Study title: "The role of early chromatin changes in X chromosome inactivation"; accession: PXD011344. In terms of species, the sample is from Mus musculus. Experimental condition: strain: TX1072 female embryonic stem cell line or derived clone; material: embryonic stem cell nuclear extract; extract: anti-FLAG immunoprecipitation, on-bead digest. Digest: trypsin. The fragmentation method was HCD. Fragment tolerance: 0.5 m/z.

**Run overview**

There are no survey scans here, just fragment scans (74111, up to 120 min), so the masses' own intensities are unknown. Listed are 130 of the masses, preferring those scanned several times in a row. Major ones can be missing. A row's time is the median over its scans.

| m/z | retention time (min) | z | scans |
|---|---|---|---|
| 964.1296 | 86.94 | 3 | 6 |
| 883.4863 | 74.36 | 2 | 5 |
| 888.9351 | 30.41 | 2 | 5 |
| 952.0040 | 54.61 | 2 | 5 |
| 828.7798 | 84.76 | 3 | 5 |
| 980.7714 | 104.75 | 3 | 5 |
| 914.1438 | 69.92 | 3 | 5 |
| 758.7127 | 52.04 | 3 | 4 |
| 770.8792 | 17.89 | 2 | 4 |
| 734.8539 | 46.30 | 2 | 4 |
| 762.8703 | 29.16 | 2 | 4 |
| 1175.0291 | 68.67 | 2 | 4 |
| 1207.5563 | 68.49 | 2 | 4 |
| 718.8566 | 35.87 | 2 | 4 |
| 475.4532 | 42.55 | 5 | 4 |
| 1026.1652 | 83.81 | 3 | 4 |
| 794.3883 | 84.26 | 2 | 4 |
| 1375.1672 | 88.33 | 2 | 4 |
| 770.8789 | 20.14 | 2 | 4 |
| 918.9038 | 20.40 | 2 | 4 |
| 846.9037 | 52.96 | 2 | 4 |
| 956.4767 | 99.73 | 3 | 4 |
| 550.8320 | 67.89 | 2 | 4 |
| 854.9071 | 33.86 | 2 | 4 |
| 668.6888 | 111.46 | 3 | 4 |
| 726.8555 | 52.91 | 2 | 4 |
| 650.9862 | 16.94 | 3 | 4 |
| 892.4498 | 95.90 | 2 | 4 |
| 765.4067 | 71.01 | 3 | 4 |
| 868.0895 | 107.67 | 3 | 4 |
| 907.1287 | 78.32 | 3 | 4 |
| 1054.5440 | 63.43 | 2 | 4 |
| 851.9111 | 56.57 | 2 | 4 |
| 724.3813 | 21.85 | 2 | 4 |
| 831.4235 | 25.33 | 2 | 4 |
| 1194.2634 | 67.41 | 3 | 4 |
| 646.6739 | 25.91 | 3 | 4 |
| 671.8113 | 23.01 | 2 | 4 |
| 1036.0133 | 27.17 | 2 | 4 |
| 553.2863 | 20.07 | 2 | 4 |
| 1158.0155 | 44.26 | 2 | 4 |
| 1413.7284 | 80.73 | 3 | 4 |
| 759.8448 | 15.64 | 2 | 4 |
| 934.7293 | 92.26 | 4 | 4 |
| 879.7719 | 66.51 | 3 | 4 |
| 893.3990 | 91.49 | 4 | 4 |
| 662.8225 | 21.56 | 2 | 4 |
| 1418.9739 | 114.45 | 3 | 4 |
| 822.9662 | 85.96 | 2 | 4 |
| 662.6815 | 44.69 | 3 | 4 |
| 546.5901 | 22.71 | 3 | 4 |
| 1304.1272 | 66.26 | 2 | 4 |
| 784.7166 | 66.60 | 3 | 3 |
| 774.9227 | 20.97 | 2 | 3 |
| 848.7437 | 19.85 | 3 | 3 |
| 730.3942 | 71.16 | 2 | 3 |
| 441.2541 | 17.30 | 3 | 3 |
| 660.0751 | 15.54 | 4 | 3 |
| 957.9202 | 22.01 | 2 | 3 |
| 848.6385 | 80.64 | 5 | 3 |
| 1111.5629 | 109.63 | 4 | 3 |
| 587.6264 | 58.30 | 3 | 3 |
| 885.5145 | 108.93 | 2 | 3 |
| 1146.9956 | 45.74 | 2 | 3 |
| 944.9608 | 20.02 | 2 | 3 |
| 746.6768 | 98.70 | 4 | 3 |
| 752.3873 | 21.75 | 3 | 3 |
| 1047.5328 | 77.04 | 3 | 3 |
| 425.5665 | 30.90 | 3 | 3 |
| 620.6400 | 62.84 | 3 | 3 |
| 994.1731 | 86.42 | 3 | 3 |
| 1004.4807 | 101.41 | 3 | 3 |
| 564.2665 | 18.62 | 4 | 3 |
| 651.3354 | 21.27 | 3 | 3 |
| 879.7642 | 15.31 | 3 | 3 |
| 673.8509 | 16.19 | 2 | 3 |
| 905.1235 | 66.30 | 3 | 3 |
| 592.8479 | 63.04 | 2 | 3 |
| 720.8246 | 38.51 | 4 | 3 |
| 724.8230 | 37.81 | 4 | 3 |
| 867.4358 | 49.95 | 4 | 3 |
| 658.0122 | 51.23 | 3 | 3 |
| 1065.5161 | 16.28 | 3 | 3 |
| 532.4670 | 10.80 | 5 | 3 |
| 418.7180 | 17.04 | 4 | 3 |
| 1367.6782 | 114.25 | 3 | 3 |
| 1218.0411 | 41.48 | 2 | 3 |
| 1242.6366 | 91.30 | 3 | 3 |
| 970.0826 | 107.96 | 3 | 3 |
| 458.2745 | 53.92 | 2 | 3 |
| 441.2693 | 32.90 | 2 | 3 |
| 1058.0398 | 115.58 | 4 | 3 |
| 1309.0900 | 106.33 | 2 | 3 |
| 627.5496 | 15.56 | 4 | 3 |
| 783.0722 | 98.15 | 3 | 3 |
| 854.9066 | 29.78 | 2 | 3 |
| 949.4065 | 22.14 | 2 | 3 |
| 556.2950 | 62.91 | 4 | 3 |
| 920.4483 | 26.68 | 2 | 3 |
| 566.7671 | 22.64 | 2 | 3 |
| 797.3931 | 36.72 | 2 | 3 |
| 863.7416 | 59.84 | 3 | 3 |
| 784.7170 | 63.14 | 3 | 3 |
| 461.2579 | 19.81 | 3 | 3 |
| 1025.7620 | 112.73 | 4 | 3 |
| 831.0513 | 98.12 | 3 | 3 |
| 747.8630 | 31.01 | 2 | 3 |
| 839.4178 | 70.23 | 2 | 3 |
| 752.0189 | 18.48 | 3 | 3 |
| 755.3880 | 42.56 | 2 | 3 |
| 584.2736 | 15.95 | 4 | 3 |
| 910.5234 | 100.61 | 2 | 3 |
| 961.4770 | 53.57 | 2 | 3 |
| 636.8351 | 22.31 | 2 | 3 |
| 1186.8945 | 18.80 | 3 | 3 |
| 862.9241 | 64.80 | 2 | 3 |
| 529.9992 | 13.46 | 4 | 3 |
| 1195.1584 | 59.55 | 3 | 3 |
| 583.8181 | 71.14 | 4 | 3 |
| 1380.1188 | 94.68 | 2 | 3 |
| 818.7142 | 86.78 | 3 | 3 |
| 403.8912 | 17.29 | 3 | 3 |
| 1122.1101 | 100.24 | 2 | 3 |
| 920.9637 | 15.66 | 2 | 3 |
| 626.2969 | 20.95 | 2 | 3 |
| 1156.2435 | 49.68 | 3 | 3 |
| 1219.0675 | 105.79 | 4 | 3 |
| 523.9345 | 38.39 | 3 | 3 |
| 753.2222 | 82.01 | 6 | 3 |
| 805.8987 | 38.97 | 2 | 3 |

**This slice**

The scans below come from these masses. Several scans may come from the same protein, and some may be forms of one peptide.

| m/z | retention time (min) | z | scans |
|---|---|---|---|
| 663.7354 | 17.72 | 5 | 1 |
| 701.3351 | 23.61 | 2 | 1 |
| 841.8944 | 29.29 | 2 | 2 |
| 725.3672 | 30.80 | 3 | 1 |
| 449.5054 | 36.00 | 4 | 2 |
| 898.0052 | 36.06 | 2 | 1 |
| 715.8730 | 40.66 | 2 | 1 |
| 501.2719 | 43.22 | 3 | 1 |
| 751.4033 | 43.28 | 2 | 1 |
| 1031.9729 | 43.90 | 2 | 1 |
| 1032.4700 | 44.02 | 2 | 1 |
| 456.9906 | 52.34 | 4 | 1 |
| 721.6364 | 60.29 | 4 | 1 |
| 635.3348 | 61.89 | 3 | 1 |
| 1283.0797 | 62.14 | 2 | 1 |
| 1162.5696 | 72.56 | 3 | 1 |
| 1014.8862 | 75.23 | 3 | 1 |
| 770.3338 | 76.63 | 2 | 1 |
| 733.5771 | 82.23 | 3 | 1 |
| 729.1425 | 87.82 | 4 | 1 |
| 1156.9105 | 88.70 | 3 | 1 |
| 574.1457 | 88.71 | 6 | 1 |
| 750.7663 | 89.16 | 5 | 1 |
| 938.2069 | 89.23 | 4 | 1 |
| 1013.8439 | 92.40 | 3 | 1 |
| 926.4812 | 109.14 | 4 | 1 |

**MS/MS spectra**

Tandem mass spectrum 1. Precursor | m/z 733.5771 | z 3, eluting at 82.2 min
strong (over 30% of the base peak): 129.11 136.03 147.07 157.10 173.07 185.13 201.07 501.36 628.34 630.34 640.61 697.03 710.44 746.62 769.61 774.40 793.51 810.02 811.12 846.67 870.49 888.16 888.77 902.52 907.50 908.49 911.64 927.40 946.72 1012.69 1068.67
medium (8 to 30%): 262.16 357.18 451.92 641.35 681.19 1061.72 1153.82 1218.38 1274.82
Putative IDs: no peptide assigned

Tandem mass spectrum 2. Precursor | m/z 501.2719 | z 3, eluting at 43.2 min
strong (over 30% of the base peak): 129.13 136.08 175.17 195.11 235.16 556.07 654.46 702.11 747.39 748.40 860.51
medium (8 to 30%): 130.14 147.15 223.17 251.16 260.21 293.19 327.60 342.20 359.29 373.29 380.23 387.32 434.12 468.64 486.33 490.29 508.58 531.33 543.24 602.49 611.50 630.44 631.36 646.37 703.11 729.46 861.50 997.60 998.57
Putative IDs:
1. GHFYMHVGSLLLK	very high, 99%
Matched peaks:
mz,ion
129.13,y1-H2O
136.08,imm. Y
147.15,y1
195.11,b2
260.21,y2
342.20,b3
373.29,y3
387.32,b6++
434.12,y8++
486.33,y4
490.29,y9-H2O++
508.58,b9++
630.44,y6
654.46,y11++
729.46,y7
997.60,y9
998.57,y9 isotope

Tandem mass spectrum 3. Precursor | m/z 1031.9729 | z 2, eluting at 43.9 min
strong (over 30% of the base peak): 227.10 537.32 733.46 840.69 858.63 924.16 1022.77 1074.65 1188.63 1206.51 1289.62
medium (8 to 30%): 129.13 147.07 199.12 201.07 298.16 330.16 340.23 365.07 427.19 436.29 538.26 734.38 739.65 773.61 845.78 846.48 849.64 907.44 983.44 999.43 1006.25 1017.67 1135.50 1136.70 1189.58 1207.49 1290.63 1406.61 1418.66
Putative IDs:
1. MSEPEAETNGGNLPVTASMK	very high, 99%
Matched peaks:
mz,ion
129.13,y1-H2O
147.07,y1
201.07,b2-H2O
330.16,b3-H2O
365.07,y3
427.19,b4-H2O
436.29,y4
537.32,y5
538.26,y5 isotope
733.46,y7
734.38,y7 isotope
846.48,y8
849.64,y17-H2O++
858.63,y17++
999.43,y10-H2O
1017.67,y10
1022.77,precursor-H2O++
1074.65,y11
1188.63,y12
1189.58,y12 isotope
1289.62,y13
1290.63,y13 isotope
1418.66,y14

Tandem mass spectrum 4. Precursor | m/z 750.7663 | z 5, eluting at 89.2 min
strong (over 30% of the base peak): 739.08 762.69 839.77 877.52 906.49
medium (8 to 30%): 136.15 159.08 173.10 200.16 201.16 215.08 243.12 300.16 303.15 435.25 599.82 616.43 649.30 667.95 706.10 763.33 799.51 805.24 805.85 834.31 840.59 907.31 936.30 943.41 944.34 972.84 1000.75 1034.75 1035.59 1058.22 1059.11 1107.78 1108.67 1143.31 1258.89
Putative IDs:
1. LEGYWGEAQSLCQAVDEHLRETQAQYQALERK	very high, 99%
Matched peaks:
mz,ion
136.15,imm. Y
159.08,imm. W
215.08,a2
243.12,b2
300.16,b3
303.15,y2
435.25,a4
616.43,y5
649.30,b5
706.10,y17+++ or b6
739.08,y18+++
762.69,y19+++ or b20+++
805.24,y20+++
839.77,y21+++ or b22+++
877.52,y22+++
906.49,b8 or y23+++
936.30,y15++
972.84,y25+++
1000.75,y16++
1034.75,y27+++ or b9
1058.22,y17++
1107.78,y18++
1143.31,y19++
1258.89,y21++ or b22++

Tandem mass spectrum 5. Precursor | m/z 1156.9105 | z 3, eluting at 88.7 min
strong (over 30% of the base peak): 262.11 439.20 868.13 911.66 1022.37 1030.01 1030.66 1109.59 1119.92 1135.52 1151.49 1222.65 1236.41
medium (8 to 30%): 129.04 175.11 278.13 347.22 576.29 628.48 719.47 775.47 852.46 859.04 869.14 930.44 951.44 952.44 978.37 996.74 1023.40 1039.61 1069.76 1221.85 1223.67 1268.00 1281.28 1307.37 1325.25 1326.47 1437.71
Putative IDs:
1. FNGSTEALDKLDADAVSPTVSQLSAVFEKADSR	high, 90%
Matched peaks:
mz,ion
175.11,y1
262.11,y2 or b2
576.29,y5
719.47,y13++
852.46,y7
859.04,b17-H2O++ or y16-H2O++
868.13,y16++ or b17++
911.66,y17++
951.44,y8
952.44,y8 isotope
996.74,y19++
1109.59,y10
1222.65,y11
1223.67,y11 isotope
1268.00,y24++
1325.25,y25++
1437.71,y13

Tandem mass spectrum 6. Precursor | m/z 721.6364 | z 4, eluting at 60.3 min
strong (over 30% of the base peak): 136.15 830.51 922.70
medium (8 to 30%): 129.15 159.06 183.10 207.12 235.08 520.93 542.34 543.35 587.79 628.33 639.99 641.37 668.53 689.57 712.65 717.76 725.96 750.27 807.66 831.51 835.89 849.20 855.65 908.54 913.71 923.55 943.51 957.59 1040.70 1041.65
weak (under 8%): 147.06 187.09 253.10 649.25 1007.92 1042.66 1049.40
Putative IDs:
1. LRLEEVGAERAPEYTEPLGGLQQSLK	high, 90%
Matched peaks:
mz,ion
129.15,y1-H2O
136.15,imm. Y
147.06,y1
253.10,b2-NH3
520.93,y10++
641.37,b5
725.96,b13++
807.66,b14++
830.51,y8
831.51,y8 isotope
849.20,b15-H2O++
922.70,b16++
943.51,y9
1040.70,y10
1041.65,y10 isotope

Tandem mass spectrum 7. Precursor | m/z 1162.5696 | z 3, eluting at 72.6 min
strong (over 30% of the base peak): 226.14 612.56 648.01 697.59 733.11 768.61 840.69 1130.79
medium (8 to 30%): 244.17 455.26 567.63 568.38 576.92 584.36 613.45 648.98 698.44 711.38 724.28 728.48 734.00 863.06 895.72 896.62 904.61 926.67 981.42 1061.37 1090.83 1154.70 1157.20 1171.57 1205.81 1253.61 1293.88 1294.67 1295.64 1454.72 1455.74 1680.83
Putative IDs:
1. QYYQQPTATAAAVAAAAQPQ[Deamidated]PSVAETYYQTAPK	low, 40%
2. QYYQQPTATAAAVAAAAQPQPSVAETYYQ[Deamidated]TAPK	very low, 10%
3. QYYQQPTATAAAVAAAAQPQPSVAETYYQTAPK isolated at M+1	very low, 10%
4. QYYQQPTATAAAVAAAAQ[Deamidated]PQPSVAETYYQTAPK	very low, 5%
Matched peaks for the first candidate:
mz,ion
226.14,y2-H2O
244.17,y2
455.26,b3
576.92,b10++
612.56,b11++
648.01,b12++
697.59,b13++
711.38,b5
733.11,b14++
768.61,b15++
1154.70,y10-NH3
1171.57,y10
1253.61,y25++ or y11-NH3
1294.67,b12
1295.64,b12 isotope
1454.72,y13
1455.74,y13 isotope
1680.83,y15

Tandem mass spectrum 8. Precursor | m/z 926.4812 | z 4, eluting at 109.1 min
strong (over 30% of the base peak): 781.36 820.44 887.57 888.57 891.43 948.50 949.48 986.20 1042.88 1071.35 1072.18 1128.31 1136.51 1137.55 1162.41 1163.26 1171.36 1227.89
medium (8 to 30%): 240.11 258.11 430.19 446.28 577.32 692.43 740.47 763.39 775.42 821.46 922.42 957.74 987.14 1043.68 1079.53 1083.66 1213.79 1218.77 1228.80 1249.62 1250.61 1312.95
Putative IDs:
1. VERLELFPVELEKDSEGLGISIIGMGAGADMGLEK	very high, 99%
Matched peaks:
mz,ion
258.11,y2-H2O
446.28,y4
577.32,y5
692.43,y6
740.47,b6
763.39,y7
781.36,b21+++
820.44,y8
821.46,y8 isotope
887.57,b7
888.57,b7 isotope
891.43,y9
948.50,y10
949.48,y10 isotope
957.74,b16++
986.20,b17++
1042.88,b18++ or b30+++
1071.35,b19++
1079.53,y11
1083.66,b9
1136.51,y12
1137.55,y12 isotope
1171.36,b21++
1218.77,b22-H2O++
1227.89,b22++
1249.62,y13
1250.61,y13 isotope
1312.95,b24++

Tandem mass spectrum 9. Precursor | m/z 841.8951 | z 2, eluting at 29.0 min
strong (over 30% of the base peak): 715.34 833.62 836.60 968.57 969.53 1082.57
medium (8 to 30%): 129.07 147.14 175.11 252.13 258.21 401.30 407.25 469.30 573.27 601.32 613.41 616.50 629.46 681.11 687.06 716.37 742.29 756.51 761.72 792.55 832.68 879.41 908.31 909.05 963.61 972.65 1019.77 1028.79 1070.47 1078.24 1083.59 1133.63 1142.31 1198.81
Putative IDs:
1. FDSNHNPEEPDIIR	high, 90%
Matched peaks:
mz,ion
175.11,y1
401.30,y3
573.27,a5
601.32,b5
613.41,y5
715.34,b6
716.37,b6 isotope
742.29,y6
968.57,y8
969.53,y8 isotope
1070.47,b9
1082.57,y9
1083.59,y9 isotope

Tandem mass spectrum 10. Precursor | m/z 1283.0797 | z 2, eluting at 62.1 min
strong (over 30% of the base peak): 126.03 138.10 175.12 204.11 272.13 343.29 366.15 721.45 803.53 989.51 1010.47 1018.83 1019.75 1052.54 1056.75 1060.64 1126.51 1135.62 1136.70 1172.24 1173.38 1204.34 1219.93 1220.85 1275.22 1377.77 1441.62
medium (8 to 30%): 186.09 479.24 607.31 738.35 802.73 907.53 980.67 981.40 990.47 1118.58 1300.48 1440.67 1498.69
Putative IDs:
1. SMFLQMGTTAGPPGEAGGGAGM[Oxidation]AEAPR	high, 90%
Matched peaks:
mz,ion
175.12,y1
272.13,y2
343.29,y3
366.15,b3
479.24,b4
607.31,b5
738.35,b6
989.51,y11
1060.64,y12
1440.67,y16

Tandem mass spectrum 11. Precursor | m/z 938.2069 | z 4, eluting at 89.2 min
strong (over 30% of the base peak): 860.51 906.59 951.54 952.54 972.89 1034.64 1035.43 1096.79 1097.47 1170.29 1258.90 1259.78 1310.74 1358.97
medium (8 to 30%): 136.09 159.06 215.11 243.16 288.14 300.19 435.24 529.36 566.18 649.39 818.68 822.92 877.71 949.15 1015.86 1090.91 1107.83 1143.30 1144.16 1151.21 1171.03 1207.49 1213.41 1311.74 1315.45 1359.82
The same neutral mass as scan 4, at another charge and at about the same time. The peaks in common include scan 4's b2, b3, b5, y18++, y19++ and y25+++.
Putative IDs:
1. LEGYWGEAQSLCQAVDEHLRETQAQYQALERK	high, 90%
Matched peaks:
mz,ion
136.09,imm. Y
159.06,imm. W
215.11,a2
243.16,b2
300.19,b3
435.24,a4
649.39,b5
818.68,b15++
906.59,b8 or y23+++
949.15,y24+++
972.89,y25+++
1015.86,y26+++
1034.64,b9 or y27+++
1096.79,y28+++
1107.83,y18++
1143.30,y19++
1151.21,y29+++
1170.29,y30+++
1258.90,y21++ or b22++
1315.45,y22++
1358.97,y23++

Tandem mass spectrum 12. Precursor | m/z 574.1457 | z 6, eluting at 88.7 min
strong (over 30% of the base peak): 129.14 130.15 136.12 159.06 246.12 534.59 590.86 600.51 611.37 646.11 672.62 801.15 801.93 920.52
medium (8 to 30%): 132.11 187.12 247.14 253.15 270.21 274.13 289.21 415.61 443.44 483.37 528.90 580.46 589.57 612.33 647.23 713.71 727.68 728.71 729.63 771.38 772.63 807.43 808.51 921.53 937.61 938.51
Putative IDs:
1. LRPEDPVLKELYLSWGSILERDGHYAIAAK	high, 90%
Matched peaks:
mz,ion
129.14,y1-H2O
136.12,imm. Y
159.06,imm. W
253.15,b2-NH3
270.21,b2
289.21,y3
534.59,y15+++
589.57,b10++
611.37,b5
612.33,b5 isotope
646.11,b11++
672.62,y12++
727.68,b12++
772.63,y14++
801.15,y15++
807.43,b7
808.51,b7 isotope
920.52,b8 or b15++
937.61,y17++

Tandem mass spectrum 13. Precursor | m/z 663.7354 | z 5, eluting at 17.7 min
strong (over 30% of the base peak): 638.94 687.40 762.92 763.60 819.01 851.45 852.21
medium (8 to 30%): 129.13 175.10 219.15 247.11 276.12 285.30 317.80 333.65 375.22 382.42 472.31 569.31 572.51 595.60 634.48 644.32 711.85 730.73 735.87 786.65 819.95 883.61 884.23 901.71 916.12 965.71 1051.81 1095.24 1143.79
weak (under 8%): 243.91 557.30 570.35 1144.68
Putative IDs:
1. VFQPPPPPPAPSGDGATEKERGPGGQQPPQHR isolated at M+1	moderate, 80%
Matched peaks:
mz,ion
175.10,y1
219.15,a2
247.11,b2
285.30,b5++
317.80,y5++
375.22,b3
472.31,b4
569.31,b5
570.35,b5 isotope
634.48,y5
644.32,y18+++
730.73,y21+++
762.92,y22+++
763.60,b7
786.65,y14++ or y23+++
819.01,y24+++
883.61,y26+++
901.71,y16++
916.12,y27+++
965.71,y18++
1051.81,y20++
1095.24,y21++
1143.79,y22++

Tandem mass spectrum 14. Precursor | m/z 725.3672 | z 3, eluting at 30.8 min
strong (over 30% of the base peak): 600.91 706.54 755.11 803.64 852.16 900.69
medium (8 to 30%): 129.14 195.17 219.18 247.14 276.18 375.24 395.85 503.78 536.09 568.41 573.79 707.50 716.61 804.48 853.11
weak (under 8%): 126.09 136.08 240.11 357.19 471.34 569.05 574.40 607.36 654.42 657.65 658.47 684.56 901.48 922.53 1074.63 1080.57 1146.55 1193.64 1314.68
Putative IDs:
1. VFQPPPPPPAPSGDGATEKER	high, 90%
Matched peaks:
mz,ion
219.18,a2
247.14,b2
357.19,b3-H2O
375.24,b3
395.85,y7++
471.34,y14+++
503.78,y15+++
536.09,y16+++
568.41,y17+++
573.79,y11++
600.91,y18+++
657.65,y13++
706.54,y14++
755.11,y15++
803.64,y16++
852.16,y17++
900.69,y18++
1146.55,y11
1314.68,y13

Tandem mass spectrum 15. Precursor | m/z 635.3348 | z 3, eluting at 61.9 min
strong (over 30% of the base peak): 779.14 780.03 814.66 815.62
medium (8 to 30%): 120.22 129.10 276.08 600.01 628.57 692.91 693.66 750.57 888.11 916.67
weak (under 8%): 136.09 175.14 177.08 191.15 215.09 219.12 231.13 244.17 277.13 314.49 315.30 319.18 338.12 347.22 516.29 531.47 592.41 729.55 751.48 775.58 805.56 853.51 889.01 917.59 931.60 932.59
Putative IDs:
1. AGFAGDDAPRAVFPSIVGR isolated at M+1	high, 90%
Matched peaks:
mz,ion
120.22,imm. F
129.10,b2
175.14,y1
215.09,y2-NH3
276.08,b3
319.18,a4
347.22,b4
531.47,y5
600.01,y11++
628.57,y6
692.91,y13++
750.57,y14++
775.58,y7
779.14,y15++
805.56,y16-H2O++
814.66,y16++
888.11,y17++
916.67,y18++

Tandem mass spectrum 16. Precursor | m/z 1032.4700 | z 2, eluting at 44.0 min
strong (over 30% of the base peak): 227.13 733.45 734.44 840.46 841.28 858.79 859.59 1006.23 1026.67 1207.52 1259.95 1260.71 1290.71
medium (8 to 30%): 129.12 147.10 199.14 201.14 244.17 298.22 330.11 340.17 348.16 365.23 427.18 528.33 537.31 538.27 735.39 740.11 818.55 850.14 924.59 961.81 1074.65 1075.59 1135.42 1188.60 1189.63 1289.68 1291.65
Relative to scan 3, this peptide measures about 0.99 Da heavier. Recurring here: scan 3's y1, y3, y5, y7, y11 and y17++.
Putative IDs:
1. MSEPEAETN[Deamidated]GGNLPVTASMK	low, 50%
2. MSEPEAETNGGN[Deamidated]LPVTASMK	very low, 20%
Matched peaks for the first candidate:
mz,ion
129.12,y1-H2O
147.10,y1
201.14,b2-H2O
330.11,b3-H2O
348.16,b3
365.23,y3
427.18,b4-H2O
537.31,y5
733.45,y7
850.14,y17-H2O++
858.79,y17++
1074.65,y11
1189.63,y12
1290.71,y13
1291.65,y13 isotope

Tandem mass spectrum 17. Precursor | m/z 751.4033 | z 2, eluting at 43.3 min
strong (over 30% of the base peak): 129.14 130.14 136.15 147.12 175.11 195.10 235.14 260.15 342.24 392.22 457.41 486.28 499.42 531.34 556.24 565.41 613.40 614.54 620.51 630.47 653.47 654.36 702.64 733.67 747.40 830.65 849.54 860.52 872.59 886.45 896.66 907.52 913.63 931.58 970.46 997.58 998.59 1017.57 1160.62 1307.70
Same neutral mass as scan 2, at another charge and at about the same time. Shared peaks include scan 2's b2, b3, y1, y2, y4, y6 and y9.
Putative IDs:
1. GHFYMHVGSLLLK	very high, 99%
Matched peaks:
mz,ion
129.14,y1-H2O
136.15,imm. Y
147.12,y1
195.10,b2
260.15,y2
342.24,b3
486.28,y4
499.42,y9++
565.41,b10++
630.47,y6
997.58,y9
998.59,y9 isotope
1160.62,y10
1307.70,y11

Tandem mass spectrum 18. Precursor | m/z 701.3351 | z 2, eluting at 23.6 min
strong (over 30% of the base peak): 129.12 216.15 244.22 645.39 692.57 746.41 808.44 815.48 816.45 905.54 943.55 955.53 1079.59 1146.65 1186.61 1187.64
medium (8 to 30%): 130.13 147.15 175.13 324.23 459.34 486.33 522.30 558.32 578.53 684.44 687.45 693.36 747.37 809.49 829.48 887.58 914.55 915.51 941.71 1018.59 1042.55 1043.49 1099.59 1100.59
Putative IDs:
1. TNSGSFYSVSQPK	very high, 99%
Matched peaks:
mz,ion
129.12,y1-H2O
147.15,y1
216.15,b2
244.22,y2
459.34,y4
558.32,y5
645.39,y6
692.57,precursor-H2O++
808.44,y7
809.49,y7 isotope
943.55,b9
955.53,y8
1042.55,y9
1099.59,y10
1100.59,y10 isotope
1186.61,y11
1187.64,y11 isotope

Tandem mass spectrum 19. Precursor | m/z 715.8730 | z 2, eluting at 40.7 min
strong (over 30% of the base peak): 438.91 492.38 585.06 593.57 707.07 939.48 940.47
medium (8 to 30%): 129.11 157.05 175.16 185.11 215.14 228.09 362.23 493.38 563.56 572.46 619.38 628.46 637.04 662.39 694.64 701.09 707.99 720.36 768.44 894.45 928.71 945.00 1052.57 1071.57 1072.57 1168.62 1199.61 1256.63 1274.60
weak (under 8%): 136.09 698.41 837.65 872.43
Putative IDs:
1. ASSPPDRIDIFGR	very high, 99%
Matched peaks:
mz,ion
157.05,y1-H2O
175.16,y1
215.14,y2-NH3
228.09,b3-H2O
362.23,y3-NH3
438.91,y7++
492.38,y4
493.38,y4 isotope
593.57,y10++
637.04,y11++
707.07,precursor-H2O++
720.36,y6
939.48,b9
940.47,b9 isotope
1052.57,b10
1071.57,y9-NH3
1072.57,y9-NH3 isotope
1168.62,y10-NH3
1199.61,b11
1256.63,b12

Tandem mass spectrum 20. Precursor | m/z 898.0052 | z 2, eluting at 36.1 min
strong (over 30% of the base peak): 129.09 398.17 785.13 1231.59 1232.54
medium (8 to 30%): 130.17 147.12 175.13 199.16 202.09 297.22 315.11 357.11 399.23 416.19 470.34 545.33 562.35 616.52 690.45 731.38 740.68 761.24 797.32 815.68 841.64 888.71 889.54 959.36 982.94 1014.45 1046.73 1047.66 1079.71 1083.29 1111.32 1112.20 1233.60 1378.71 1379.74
Putative IDs:
1. LIKDYQQKEIEFLK	high, 90%
Matched peaks:
mz,ion
129.09,y1-H2O
147.12,y1
199.16,a2
470.34,b4
616.52,b5-NH3
761.24,b6
785.13,y12++
841.64,y13++

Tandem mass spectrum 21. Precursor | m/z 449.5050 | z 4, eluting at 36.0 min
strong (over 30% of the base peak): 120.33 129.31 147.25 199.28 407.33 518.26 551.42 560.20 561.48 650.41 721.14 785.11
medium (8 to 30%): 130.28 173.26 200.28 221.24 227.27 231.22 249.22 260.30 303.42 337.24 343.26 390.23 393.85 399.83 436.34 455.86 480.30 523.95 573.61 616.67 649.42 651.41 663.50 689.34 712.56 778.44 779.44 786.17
Putative IDs:
1. LIKDYQQKEIEFLK	very high, 99%
Matched peaks:
mz,ion
120.33,imm. F
147.25,y1
199.28,a2
227.27,b2
260.30,y2
337.24,b3-H2O
407.33,y3
436.34,b7-H2O++
518.26,y8++
523.95,y12+++
561.48,y13+++
649.42,y5
663.50,y10++
721.14,y11++
778.44,y6
785.11,y12++

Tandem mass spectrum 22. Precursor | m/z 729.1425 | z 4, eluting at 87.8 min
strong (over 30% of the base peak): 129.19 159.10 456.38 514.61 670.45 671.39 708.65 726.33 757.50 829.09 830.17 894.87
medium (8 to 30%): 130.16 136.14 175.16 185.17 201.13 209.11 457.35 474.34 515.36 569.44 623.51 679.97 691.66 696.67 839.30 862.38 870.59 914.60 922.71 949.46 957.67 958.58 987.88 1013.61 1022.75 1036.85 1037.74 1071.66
Putative IDs:
1. AHNGSLQHLTWLGLQWNSLSTLPAIR	very high, 99%
Matched peaks:
mz,ion
159.10,imm. W
175.16,y1
209.11,b2
456.38,y4
457.35,y4 isotope
569.44,y5
623.51,b11++
670.45,y6
679.97,b12++
708.65,b13++
757.50,y7
829.09,b15++
870.59,y8
957.67,y9
1013.61,b18-H2O++
1022.75,b18++
1071.66,y10

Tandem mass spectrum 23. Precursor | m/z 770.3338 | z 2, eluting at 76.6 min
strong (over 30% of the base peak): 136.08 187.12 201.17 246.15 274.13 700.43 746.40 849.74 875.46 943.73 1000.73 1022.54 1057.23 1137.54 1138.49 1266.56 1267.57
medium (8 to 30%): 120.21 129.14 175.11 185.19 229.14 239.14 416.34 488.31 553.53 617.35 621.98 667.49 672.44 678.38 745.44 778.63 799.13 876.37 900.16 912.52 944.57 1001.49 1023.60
Putative IDs:
1. SWEDFEEELEAR	very high, 99%
Matched peaks:
mz,ion
120.21,imm. F
175.11,y1
229.14,y2-NH3
246.15,y2 or a2
274.13,b2
488.31,y4
617.35,y5
746.40,y6
875.46,y7
876.37,y7 isotope
1022.54,y8
1023.60,y8 isotope
1137.54,y9
1138.49,y9 isotope
1266.56,y10
1267.57,y10 isotope

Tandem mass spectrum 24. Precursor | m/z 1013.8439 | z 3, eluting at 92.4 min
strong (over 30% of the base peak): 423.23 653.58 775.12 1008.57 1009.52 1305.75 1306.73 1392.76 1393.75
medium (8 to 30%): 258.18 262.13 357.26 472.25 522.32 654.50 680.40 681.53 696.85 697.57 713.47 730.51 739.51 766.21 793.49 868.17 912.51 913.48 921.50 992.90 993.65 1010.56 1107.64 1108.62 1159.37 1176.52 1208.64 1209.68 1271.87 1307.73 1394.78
Compared with scan 5, this peptide measures about 429.20 Da lighter. Shifted by that mass: scan 5's y7 to 423.23 (y3 here), y8 to 522.32 (y4 here), y10 to 680.40 (y6 here), y11 to 793.49 (y7 here), y13 to 1008.57 (y9 here).
Putative IDs:
1. FNGSTEALDKLDADAVSPTVSQLSAVFEK	very high, 99%
Matched peaks:
mz,ion
258.18,y2-H2O
262.13,b2
423.23,y3
522.32,y4
653.58,y12++
680.40,y6
681.53,y6 isotope
730.51,b14-H2O++
739.51,b14++
775.12,b15++
793.49,y7
868.17,b17++
921.50,y8
1008.57,y9
1009.52,y9 isotope
1107.64,y10
1108.62,y10 isotope
1176.52,b11
1208.64,y11
1209.68,y11 isotope
1305.75,y12
1306.73,y12 isotope
1392.76,y13
1393.75,y13 isotope

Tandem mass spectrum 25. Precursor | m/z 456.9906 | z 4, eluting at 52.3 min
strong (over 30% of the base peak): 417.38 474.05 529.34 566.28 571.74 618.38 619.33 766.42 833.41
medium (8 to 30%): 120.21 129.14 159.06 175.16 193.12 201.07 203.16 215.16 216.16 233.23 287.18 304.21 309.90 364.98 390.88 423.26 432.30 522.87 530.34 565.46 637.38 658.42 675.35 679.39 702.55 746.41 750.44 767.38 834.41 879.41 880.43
Putative IDs:
1. LFRFDAEISQWKER	very high, 99%
Matched peaks:
mz,ion
120.21,imm. F
159.06,imm. W
175.16,y1
233.23,a2
287.18,y2-NH3
304.21,y2
309.90,y4++
417.38,b3 or y6++
432.30,y3
474.05,y7++
529.34,y8-H2O++
571.74,y13+++
618.38,y4
679.39,b5
746.41,y5
750.44,b6
833.41,y6
834.41,y6 isotope
879.41,b7
880.43,b7 isotope

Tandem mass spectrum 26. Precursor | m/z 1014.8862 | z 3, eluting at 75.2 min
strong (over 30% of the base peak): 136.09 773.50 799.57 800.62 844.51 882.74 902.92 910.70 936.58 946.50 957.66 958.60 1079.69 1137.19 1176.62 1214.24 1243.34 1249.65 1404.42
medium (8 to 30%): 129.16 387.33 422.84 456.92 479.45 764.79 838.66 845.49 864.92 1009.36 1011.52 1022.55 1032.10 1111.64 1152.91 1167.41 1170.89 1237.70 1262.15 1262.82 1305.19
Putative IDs:
1. AHNGSLQHLTWLGLQWNSLSTLPAIRK isolated at M+1	very low, 25%
Matched peaks:
mz,ion
129.16,y1-H2O
764.79,b14++
1022.55,b18++
1167.41,y20++

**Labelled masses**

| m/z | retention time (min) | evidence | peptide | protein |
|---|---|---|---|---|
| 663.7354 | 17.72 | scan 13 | VFQPPPPPPAPSGDGATEKERGPGGQQPPQHR isolated at M+1 (uncertain) | Ppp1r9b, if the peptide is right |
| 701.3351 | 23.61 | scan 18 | TNSGSFYSVSQPK | Ticrr |
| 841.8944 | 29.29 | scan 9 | FDSNHNPEEPDIIR | Erbin |
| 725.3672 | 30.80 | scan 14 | VFQPPPPPPAPSGDGATEKER | Ppp1r9b |
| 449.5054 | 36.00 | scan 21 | LIKDYQQKEIEFLK | Ppp1r9b |
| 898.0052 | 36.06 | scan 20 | LIKDYQQKEIEFLK | Ppp1r9b |
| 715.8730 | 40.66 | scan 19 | ASSPPDRIDIFGR | Arglu1 |
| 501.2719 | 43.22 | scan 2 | GHFYMHVGSLLLK | Ranbp2 |
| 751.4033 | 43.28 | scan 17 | GHFYMHVGSLLLK | Ranbp2 |
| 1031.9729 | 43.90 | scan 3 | MSEPEAETNGGNLPVTASMK | Erbin |
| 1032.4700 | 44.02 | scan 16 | MSEPEAETN[Deamidated]GGNLPVTASMK (uncertain) | Erbin, if the peptide is right |
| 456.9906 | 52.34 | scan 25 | LFRFDAEISQWKER | Ranbp2 |
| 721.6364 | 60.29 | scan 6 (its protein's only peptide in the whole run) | LRLEEVGAERAPEYTEPLGGLQQSLK | Brms1 (rests on one peptide) |
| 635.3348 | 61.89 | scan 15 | AGFAGDDAPRAVFPSIVGR isolated at M+1 | Actb (or a close relative) |
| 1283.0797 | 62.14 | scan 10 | SMFLQMGTTAGPPGEAGGGAGM[Oxidation]AEAPR | Ppp1r9b |
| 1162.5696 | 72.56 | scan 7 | QYYQQPTATAAAVAAAAQPQ[Deamidated]PSVAETYYQTAPK (only a guess) | Zfr, if the peptide is right |
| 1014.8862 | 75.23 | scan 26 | AHNGSLQHLTWLGLQWNSLSTLPAIRK isolated at M+1 (only a guess) | Ranbp2, if the peptide is right |
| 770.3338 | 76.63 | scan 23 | SWEDFEEELEAR | Ticrr |
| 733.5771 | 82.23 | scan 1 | unknown | - |
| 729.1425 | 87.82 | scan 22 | AHNGSLQHLTWLGLQWNSLSTLPAIR | Ranbp2 |
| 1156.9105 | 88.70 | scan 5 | FNGSTEALDKLDADAVSPTVSQLSAVFEKADSR | Ppp1r9b |
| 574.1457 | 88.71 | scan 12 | LRPEDPVLKELYLSWGSILERDGHYAIAAK | Gemin5 |
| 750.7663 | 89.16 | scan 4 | LEGYWGEAQSLCQAVDEHLRETQAQYQALERK | Ppp1r9b |
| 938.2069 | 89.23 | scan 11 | LEGYWGEAQSLCQAVDEHLRETQAQYQALERK | Ppp1r9b |
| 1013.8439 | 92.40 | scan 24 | FNGSTEALDKLDADAVSPTVSQLSAVFEK | Ppp1r9b |
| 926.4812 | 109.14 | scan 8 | VERLELFPVELEKDSEGLGISIIGMGAGADMGLEK | Ppp1r9b |

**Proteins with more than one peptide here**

- Scans 2, 17, 22 and 25: 3 peptides of E3 SUMO-protein ligase RanBP2 (Ranbp2, Q9ERU9). These scans cover residues 288-300, 429-454 and 1879-1892 of its 3053 residues. Scan 26 may belong here too.
- Scans 3 and 9: 2 peptides of Erbin (Erbin, Q80TH2). These scans cover residues 558-577 and 943-956 of its 1402 residues. Scan 16 may belong here too.
- Scans 4, 5, 8, 10, 11, 14, 20, 21 and 24: 7 peptides of Neurabin-2 (Ppp1r9b, Q6R891). These scans cover residues 59-85, 189-221, 250-270, 489-523, 723-754 and 761-774 of its 817 residues. Scan 13 may belong here too.
- Scans 18 and 23: 2 peptides of Treslin (Ticrr, Q8BQ33). These scans cover residues 72-83 and 1025-1037 of its 1889 residues.